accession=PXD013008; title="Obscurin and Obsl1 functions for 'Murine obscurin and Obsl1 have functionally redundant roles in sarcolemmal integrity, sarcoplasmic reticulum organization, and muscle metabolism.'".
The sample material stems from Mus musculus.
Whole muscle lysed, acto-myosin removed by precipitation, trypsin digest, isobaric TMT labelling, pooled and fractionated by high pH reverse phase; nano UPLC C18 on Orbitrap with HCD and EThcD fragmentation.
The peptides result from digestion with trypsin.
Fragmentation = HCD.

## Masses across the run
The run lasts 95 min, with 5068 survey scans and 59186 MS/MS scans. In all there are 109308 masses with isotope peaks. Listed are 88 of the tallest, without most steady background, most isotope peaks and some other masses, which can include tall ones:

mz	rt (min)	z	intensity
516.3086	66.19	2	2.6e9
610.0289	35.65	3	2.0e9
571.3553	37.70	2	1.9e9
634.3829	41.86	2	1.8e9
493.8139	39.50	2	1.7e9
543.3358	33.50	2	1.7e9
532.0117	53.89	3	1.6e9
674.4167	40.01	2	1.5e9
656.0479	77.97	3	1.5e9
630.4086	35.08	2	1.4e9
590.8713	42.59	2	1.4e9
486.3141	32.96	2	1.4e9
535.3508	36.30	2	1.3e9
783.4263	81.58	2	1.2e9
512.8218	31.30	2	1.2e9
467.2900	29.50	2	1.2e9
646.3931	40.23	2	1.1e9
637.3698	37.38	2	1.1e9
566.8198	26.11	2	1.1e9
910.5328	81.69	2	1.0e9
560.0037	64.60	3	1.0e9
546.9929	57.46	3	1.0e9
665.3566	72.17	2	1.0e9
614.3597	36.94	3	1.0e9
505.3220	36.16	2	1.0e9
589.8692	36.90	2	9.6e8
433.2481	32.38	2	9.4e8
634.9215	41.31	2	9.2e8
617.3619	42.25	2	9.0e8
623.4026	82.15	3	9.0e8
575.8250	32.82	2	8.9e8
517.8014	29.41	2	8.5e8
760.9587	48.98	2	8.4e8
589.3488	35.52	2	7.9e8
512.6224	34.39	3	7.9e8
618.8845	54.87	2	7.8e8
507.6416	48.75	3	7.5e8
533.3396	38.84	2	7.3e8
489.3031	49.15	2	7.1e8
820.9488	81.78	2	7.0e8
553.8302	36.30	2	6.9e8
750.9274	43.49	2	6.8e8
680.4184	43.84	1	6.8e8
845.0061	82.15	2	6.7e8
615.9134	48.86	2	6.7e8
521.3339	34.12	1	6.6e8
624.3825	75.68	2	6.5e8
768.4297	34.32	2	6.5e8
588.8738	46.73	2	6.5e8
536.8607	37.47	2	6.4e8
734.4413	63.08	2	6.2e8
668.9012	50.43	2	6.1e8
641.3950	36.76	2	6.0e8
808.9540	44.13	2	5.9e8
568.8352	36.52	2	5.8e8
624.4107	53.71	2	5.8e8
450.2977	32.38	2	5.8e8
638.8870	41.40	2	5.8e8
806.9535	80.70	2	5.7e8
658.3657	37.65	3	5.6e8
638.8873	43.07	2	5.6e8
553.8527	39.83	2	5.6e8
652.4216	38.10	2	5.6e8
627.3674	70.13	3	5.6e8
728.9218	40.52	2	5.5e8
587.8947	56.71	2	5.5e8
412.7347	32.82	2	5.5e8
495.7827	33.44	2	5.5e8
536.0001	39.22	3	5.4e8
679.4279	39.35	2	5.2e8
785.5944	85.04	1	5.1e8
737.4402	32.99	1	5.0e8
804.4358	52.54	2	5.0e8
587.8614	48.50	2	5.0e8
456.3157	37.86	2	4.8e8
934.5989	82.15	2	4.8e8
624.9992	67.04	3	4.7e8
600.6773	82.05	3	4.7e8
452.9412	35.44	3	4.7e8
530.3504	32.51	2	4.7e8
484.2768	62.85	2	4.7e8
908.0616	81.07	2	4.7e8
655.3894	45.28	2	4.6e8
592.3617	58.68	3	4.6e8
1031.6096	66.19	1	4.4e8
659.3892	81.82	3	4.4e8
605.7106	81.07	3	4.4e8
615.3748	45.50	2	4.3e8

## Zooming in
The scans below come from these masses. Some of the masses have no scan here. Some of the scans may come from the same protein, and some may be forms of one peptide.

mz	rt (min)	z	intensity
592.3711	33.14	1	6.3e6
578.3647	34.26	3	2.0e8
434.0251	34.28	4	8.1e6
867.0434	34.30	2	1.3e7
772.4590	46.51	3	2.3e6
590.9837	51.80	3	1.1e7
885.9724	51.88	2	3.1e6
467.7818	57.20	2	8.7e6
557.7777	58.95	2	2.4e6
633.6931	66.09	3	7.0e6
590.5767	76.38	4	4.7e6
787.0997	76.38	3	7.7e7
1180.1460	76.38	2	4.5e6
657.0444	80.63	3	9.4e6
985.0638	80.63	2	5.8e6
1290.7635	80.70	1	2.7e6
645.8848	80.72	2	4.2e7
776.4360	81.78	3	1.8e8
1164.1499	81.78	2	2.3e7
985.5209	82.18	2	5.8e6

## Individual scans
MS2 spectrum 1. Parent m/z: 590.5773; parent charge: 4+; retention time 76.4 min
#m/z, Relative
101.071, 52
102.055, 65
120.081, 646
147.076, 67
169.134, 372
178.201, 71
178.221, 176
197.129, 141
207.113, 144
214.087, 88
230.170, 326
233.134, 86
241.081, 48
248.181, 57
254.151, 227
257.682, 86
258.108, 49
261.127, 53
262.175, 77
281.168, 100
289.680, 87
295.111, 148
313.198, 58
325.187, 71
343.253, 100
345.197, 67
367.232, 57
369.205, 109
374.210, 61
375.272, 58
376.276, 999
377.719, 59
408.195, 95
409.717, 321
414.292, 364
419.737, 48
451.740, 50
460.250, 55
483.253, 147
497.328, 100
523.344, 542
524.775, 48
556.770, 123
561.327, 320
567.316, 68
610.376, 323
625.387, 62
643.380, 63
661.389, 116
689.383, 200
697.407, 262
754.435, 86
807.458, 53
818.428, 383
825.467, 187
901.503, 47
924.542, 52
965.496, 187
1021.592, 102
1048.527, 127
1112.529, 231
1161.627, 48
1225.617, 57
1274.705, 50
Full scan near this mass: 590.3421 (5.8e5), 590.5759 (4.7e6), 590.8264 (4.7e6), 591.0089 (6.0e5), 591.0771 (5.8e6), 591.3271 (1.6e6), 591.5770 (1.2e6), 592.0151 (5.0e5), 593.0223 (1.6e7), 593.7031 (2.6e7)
Interpreted peaks: imm. Q (101.071) | imm. E (102.055) | imm. F (120.081) | internal PV-28 (169.134) | internal PV (197.129) | whole tag (230.170) | internal PVG (254.151) | internal QE (258.108) | internal M[+15.9949]I (261.127) | y2^2+ (262.175) | internal FM[+15.9949] (295.111) | internal PVGA (325.187) | b1 (343.253) | internal LPVG (367.232) | internal M[+15.9949]IL (374.210) | y1 (376.276) | internal FM[+15.9949]I (408.195) | b2 (414.292) | b3-64 (497.328) | y2 (523.344) | b3 (561.327) | y3 (610.376) | b4-64 (625.387) | a4 (661.389) | b4 (689.383) | y4 (697.407) | b5-64 (754.435) | y6-18 (807.458) | b5 (818.428) | y6 (825.467) | b6-64 (901.503) | y7 (924.542) | b6 (965.496) | y8 (1021.592) | b7-64 (1048.527) | b7 (1112.529) | b8 (1225.617) | b9-64 (1274.705)
Possible identities:
1. [+229.1629]-LAM[+15.9949]QEFM[+15.9949]ILPVGASSFK[+229.1629], almost certain, 99%

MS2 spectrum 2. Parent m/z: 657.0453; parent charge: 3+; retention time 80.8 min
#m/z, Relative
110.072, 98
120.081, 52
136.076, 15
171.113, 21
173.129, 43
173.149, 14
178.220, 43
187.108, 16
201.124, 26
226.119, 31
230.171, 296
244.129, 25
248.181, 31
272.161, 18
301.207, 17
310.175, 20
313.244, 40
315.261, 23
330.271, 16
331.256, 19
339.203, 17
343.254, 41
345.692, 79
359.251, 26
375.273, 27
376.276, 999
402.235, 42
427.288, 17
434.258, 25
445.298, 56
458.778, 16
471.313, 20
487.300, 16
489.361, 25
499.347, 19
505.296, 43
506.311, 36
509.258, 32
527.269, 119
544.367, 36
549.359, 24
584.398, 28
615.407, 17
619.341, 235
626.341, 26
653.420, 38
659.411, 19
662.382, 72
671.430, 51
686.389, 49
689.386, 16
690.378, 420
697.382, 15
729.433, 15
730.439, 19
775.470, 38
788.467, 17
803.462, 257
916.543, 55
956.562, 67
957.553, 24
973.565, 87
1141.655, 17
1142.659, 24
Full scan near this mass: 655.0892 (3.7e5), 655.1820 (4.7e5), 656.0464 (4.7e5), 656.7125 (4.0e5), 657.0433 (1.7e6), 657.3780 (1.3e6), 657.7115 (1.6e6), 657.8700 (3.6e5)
Interpreted peaks: imm. F (120.081) | internal LG (171.113) | internal SL-28 (173.129) | internal VS (187.108) | internal SL (201.124) | internal GVS-18 (226.119) | whole tag (230.171) | internal GVS (244.129) | internal SLA (272.161) | y1-17 (359.251) | y1 (376.276) | b2 (434.258) | b3 (505.296) | y2-18 (509.258) | y2 (527.269) | b4 (619.341) | y3 (626.341) | a5 (662.382) | b5 (690.378) | y4 (697.382) | a6 (775.470) | b6 (803.462) | b7 (916.543) | b8 (973.565) | b10-18 (1141.655) | b10-17 (1142.659)
Possible identities:
1. [+229.1629]-FGANAILGVSLAVC[+47.9847]K[+229.1629], highly likely, 90%

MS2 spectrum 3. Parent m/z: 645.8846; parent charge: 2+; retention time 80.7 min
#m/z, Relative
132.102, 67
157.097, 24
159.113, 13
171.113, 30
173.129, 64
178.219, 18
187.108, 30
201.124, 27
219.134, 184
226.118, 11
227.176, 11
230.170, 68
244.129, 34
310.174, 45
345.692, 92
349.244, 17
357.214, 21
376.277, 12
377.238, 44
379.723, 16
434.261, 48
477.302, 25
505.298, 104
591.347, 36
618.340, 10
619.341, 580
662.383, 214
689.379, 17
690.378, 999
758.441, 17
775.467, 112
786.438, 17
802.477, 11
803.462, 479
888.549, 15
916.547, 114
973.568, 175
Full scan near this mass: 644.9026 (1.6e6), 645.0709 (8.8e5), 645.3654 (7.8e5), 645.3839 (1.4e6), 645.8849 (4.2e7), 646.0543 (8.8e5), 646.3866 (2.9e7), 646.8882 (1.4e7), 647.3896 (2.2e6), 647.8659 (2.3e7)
Against scan 2, the neutral mass is about 678.36 Da lighter. Recurring here: that scan's b2, b3, b4, b5, b6, b7 and b8.
Interpreted peaks: y1 (132.102) | internal GV (157.097) | internal VS-28 (159.113) | internal LG (171.113) | internal VS (187.108) | y2-18 (201.124) | y2 (219.134) | internal GVS-18 (226.118) | internal IL (227.176) | whole tag (230.170) | internal GVS (244.129) | a1 (349.244) | y4-18 (357.214) | b1 (377.238) | b2 (434.261) | a3 (477.302) | b3 (505.298) | a4 (591.347) | b4 (619.341) | a5 (662.383) | b5 (690.378) | a6 (775.467) | b6-17 (786.438) | b6 (803.462) | a7 (888.549) | b7 (916.547) | b8 (973.568)
Possible identities:
1. [+229.1629]-FGANAILGVSL, almost certain, 99%

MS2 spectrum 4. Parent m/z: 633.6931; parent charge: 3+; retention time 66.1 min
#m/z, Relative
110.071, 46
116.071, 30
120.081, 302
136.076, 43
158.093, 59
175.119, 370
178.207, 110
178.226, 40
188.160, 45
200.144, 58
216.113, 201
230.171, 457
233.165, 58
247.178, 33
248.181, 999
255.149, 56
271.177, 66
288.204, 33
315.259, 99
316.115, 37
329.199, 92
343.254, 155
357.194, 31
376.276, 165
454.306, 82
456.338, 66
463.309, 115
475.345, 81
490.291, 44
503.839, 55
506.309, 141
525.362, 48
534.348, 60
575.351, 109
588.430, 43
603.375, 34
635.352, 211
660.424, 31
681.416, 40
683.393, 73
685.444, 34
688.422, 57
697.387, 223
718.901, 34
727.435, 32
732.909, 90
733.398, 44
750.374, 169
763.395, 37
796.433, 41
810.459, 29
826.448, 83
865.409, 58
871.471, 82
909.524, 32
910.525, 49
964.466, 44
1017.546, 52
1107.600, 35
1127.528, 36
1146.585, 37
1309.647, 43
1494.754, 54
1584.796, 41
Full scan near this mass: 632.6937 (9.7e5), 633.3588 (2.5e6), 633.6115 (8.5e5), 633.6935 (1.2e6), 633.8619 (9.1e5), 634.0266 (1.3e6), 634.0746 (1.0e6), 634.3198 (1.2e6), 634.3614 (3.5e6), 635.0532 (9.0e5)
Interpreted peaks: none made
Possible identities: unknown

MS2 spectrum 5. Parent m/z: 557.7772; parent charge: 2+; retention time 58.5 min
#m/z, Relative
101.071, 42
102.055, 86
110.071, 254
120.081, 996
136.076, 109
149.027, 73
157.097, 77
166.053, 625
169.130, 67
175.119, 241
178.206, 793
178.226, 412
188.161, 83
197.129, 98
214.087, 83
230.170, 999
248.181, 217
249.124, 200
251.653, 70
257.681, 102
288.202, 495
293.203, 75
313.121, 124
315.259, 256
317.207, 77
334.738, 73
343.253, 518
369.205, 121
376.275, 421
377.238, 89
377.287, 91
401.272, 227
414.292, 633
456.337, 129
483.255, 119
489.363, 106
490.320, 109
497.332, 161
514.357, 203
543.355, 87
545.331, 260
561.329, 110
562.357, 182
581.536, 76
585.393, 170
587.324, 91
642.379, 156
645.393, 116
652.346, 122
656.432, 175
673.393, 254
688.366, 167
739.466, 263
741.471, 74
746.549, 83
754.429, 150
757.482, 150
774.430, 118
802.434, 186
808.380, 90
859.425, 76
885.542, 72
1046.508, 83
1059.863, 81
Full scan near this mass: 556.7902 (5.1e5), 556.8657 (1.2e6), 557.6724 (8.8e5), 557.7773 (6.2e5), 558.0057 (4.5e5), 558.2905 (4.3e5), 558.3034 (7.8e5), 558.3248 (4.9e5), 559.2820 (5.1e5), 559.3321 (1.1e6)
Interpreted peaks: imm. Q (101.071) | imm. E (102.055) | imm. F (120.081) | y1 (166.053) | whole tag (230.170) | y2-64 (249.124) | y2 (313.121) | a1 (315.259) | b1 (343.253) | b2 (414.292) | b3 (545.331) | a4 (645.393) | b4 (673.393) | b5 (802.434)
Possible identities:
1. [+229.1629]-LAMQEFM[+15.9949], almost certain, 99%

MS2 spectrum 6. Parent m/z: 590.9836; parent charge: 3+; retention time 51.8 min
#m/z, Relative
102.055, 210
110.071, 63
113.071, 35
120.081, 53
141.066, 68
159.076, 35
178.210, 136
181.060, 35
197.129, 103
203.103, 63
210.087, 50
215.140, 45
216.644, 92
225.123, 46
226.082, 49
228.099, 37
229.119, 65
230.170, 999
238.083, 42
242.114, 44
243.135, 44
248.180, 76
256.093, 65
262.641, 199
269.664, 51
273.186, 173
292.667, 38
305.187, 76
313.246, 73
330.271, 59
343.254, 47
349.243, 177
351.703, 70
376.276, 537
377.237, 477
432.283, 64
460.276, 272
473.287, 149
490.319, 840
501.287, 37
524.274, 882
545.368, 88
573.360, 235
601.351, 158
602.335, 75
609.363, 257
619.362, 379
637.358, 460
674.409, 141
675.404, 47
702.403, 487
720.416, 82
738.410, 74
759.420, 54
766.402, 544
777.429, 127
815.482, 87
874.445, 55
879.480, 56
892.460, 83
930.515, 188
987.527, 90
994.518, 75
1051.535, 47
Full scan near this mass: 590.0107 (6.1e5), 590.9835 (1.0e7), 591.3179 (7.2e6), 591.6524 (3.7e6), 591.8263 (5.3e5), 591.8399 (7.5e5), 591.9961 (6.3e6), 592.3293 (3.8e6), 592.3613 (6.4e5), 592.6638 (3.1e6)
Interpreted peaks: imm. E (102.055) | imm. F (120.081) | internal GT-18 (141.066) | internal GT (159.076) | internal IE-28 (215.140) | internal IE-18 (225.123) | internal LD (229.119) | whole tag (230.170) | internal IE (243.135) | a1 (349.243) | y4-18^2+ (351.703) | y1 (376.276) | b1 (377.237) | b2-64 (460.276) | y2 (490.319) | b2 (524.274) | b3-64 (573.360) | y3-18 (601.351) | y3-17 (602.335) | a3 (609.363) | y3 (619.362) | b3 (637.358) | y4-18 (702.403) | y4 (720.416) | a4 (738.410) | y5-18 (759.420) | b4 (766.402) | y5 (777.429) | b5-64 (815.482) | y6-18 (874.445) | b5 (879.480) | y6 (892.460) | b6-64 (930.515) | y7-18 (987.527) | b6 (994.518) | b7 (1051.535)
Possible identities:
1. [+229.1629]-FM[+15.9949]IELDGTENK[+229.1629], almost certain, 99%

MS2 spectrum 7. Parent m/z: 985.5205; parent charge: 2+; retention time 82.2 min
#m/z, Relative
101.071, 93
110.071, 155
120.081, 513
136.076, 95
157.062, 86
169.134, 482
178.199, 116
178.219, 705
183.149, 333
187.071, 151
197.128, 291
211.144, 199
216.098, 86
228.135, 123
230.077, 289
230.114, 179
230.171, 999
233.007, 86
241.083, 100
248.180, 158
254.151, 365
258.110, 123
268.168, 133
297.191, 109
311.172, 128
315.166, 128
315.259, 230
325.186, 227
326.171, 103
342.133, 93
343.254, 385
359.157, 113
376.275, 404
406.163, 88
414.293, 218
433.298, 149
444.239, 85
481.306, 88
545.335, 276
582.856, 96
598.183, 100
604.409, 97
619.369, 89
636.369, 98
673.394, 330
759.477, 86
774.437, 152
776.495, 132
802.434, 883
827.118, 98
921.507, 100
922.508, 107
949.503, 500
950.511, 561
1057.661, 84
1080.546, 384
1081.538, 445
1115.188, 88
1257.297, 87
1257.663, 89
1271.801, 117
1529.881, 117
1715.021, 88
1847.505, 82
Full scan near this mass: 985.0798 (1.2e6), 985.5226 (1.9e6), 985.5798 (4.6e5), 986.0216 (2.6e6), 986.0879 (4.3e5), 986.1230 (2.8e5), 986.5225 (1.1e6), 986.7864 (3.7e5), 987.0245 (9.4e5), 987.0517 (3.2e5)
Against scan 5, this peptide measures about 855.49 Da heavier. Shared peaks include scan 5's b1, b2, b3, b4 and b5.
Interpreted peaks: imm. Q (101.071) | imm. F (120.081) | internal GAS (216.098) | internal VGA (228.135) | whole tag (230.171) | internal PVG (254.151) | internal VGAS (315.166) | a1 (315.259) | internal PVGA (325.186) | b1 (343.254) | b2 (414.293) | b3 (545.335) | b4 (673.394) | a5 (774.437) | b5 (802.434) | a6 (921.507) | a6 13C (922.508) | b6 (949.503) | b6 13C (950.511) | b7 (1080.546)
Possible identities:
1. [+229.1629]-LAMQEFMILPVGASSF, more likely than not, 70%

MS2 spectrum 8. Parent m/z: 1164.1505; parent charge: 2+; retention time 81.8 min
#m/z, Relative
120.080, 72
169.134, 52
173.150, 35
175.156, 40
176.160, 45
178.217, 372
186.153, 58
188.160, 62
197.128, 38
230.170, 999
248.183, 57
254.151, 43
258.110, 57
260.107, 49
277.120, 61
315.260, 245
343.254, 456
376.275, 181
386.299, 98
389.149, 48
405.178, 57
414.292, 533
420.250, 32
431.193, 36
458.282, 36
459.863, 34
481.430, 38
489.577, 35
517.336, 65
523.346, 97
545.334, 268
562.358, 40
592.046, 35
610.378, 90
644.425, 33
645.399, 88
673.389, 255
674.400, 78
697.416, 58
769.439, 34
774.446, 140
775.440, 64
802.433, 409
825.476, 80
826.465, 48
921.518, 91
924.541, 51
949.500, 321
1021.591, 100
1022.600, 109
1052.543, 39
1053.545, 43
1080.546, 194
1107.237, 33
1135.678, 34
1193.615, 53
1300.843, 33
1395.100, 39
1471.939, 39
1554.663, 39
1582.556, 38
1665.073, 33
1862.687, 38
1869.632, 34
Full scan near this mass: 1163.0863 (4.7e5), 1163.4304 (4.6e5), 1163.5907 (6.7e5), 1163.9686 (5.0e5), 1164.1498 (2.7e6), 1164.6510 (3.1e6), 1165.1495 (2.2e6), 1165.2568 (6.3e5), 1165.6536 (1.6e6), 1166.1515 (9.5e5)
Compared with scan 1, the neutral mass is about 31.99 Da lighter. The peaks in common include that scan's b2, y1, y2, y3, y4, y6, y7 and y8. Shifted by that mass: scan 1's b7 to 1080.546, b8 to 1193.615.
Interpreted peaks: imm. F (120.080) | internal PV-28 (169.134) | internal PV (197.128) | whole tag (230.170) | internal PVG (254.151) | internal QE (258.110) | internal MQ (260.107) | internal EF (277.120) | a1 (315.260) | b1 (343.254) | y1 (376.275) | a2 (386.299) | internal MQE (389.149) | internal QEF (405.178) | b2 (414.292) | a3 (517.336) | y2 (523.346) | b3 (545.334) | y3 (610.378) | a4 (645.399) | b4 (673.389) | y4 (697.416) | b5 (802.433) | y6 (825.476) | y7 (924.541) | b6 (949.500) | y8 (1021.591) | y8 13C (1022.600) | a7 (1052.543) | a7 13C (1053.545) | b7 (1080.546) | b8 (1193.615)
Possible identities:
1. [+229.1629]-LAMQEFMILPVGASSFK[+229.1629], almost certain, 99%

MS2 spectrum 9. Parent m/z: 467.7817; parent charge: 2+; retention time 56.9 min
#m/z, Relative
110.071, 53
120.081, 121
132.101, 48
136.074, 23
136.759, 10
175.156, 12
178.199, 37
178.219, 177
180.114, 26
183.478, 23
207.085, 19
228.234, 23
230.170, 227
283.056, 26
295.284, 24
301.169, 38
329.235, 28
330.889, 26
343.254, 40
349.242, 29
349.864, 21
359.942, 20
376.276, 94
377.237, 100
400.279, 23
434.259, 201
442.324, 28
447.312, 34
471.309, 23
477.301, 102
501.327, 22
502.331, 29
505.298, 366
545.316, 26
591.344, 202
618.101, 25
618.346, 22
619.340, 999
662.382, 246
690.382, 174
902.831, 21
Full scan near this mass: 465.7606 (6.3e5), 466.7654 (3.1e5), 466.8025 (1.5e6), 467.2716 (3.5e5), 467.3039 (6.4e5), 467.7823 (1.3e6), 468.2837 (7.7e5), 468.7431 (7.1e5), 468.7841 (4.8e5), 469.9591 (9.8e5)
Compared with scan 3, the neutral mass is about 356.21 Da lighter. Recurring here: that scan's b1, b2, b3, b4, b5 and y1.
Interpreted peaks: imm. F (120.081) | y1 (132.101) | whole tag (230.170) | a1 (349.242) | b1 (377.237) | b2 (434.259) | a3 (477.301) | b3 (505.298) | a4 (591.344) | b4 (619.340) | a5 (662.382) | b5 (690.382)
Possible identities:
1. [+229.1629]-FGANAIL, almost certain, 98%

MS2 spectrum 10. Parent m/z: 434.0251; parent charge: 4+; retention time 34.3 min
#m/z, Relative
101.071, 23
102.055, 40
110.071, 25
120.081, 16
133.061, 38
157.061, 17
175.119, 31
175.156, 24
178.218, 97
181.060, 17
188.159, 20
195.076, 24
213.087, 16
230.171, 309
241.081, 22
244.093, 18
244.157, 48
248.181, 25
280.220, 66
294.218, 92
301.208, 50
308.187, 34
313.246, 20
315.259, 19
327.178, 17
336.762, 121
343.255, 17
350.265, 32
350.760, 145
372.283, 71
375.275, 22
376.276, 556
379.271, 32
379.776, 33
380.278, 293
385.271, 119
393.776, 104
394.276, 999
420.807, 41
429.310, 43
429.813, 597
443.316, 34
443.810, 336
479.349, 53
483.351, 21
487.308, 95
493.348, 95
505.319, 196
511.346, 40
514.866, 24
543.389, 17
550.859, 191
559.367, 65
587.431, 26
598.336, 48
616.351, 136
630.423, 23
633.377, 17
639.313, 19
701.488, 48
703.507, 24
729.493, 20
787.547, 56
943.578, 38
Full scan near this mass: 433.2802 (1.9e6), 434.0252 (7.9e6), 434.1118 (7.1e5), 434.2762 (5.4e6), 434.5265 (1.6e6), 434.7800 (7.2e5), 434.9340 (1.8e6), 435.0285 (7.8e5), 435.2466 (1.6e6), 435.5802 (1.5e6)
Interpreted peaks: imm. Q (101.071) | imm. E (102.055) | whole tag (230.171) | internal DQ (244.093) | y2-18^2+ (244.157) | b1^2+ (294.218) | y3-18^2+ (308.187) | b2^2+ (350.760) | y1 (376.276) | b3-18^2+ (385.271) | b3^2+ (394.276) | b4^2+ (443.810) | y2-18 (487.308) | b5^2+ (493.348) | y2 (505.319) | b6^2+ (550.859) | b1 (587.431) | y3-17 (616.351) | y3 (633.377) | b3 (787.547)
Possible identities:
1. [+229.1629]-K[+229.1629]LSVVDQEK[+229.1629], almost certain, 99%

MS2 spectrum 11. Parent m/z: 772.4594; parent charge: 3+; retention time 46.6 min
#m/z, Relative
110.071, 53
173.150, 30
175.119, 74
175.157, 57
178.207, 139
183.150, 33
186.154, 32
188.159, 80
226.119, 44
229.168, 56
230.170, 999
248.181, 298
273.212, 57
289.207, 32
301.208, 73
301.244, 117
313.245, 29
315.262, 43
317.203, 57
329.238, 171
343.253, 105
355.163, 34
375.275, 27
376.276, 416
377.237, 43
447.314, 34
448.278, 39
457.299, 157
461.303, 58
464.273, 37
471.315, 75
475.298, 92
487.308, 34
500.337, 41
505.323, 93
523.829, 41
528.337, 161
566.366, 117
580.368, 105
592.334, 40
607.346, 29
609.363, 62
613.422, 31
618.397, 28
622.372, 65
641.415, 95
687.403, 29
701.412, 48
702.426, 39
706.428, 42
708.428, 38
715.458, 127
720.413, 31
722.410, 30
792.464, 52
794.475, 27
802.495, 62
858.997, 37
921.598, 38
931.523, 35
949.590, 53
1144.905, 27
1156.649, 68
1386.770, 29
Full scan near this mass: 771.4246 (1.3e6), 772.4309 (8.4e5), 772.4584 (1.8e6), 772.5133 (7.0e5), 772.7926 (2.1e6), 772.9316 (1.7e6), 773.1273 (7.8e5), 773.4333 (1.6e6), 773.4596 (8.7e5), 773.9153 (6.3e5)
Interpreted peaks: whole tag (230.170) | a1 (289.207) | b1 (317.203) | internal PQE (355.163) | y1 (376.276) | b2 (464.273) | b5^2+ (475.298) | y2-18 (487.308) | y2 (505.323) | b6^2+ (523.829) | b7^2+ (580.368) | b4 (592.334) | y3 (618.397) | y4 (715.458) | y5 (802.495) | a5 (921.598) | y6 (931.523) | b5 (949.590) | y8 (1156.649)
Possible identities:
1. [+229.1629]-SFAGK[+229.1629]PLPQESPIEK[+229.1629], almost certain, 99%

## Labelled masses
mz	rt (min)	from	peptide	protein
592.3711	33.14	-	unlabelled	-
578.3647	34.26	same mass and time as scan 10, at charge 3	[+229.1629]-K[+229.1629]LSVVDQEK[+229.1629]	Eno3
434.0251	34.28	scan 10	[+229.1629]-K[+229.1629]LSVVDQEK[+229.1629]	Eno3
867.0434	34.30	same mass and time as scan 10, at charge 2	[+229.1629]-K[+229.1629]LSVVDQEK[+229.1629]	Eno3
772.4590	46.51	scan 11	[+229.1629]-SFAGK[+229.1629]PLPQESPIEK[+229.1629]	Aoc3
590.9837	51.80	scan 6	[+229.1629]-FM[+15.9949]IELDGTENK[+229.1629]	Eno3
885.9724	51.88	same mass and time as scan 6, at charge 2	[+229.1629]-FM[+15.9949]IELDGTENK[+229.1629]	Eno3
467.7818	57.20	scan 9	[+229.1629]-FGANAIL	Eno3 (or a close relative)
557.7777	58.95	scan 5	[+229.1629]-LAMQEFM[+15.9949]	Eno3 (or a close relative)
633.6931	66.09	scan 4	unlabelled	-
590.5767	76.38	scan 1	[+229.1629]-LAM[+15.9949]QEFM[+15.9949]ILPVGASSFK[+229.1629]	Eno3
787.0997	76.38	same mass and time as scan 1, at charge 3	[+229.1629]-LAM[+15.9949]QEFM[+15.9949]ILPVGASSFK[+229.1629]	Eno3
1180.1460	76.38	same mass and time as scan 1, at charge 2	[+229.1629]-LAM[+15.9949]QEFM[+15.9949]ILPVGASSFK[+229.1629]	Eno3
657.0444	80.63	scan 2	[+229.1629]-FGANAILGVSLAVC[+47.9847]K[+229.1629]	Eno3 (or a close relative)
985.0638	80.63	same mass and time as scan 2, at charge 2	[+229.1629]-FGANAILGVSLAVC[+47.9847]K[+229.1629]	Eno3 (or a close relative)
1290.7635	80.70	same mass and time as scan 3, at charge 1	[+229.1629]-FGANAILGVSL	Eno3 (or a close relative)
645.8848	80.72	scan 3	[+229.1629]-FGANAILGVSL	Eno3 (or a close relative)
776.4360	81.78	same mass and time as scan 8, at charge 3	[+229.1629]-LAMQEFMILPVGASSFK[+229.1629]	Eno3
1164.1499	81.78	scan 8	[+229.1629]-LAMQEFMILPVGASSFK[+229.1629]	Eno3
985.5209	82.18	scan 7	[+229.1629]-LAMQEFMILPVGASSF (uncertain)	Eno3 (or a close relative), if the peptide is right

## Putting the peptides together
- Scans 1, 2, 3, 5, 6, 8, 9 and 10: 7 peptides of Beta-enolase (Eno3, P21550). These scans cover residues 81-89, 93-103, 106-120 and 163-179 of its 434 residues. 4 of the peptides could also come from a close relative. Scan 7 may belong here too.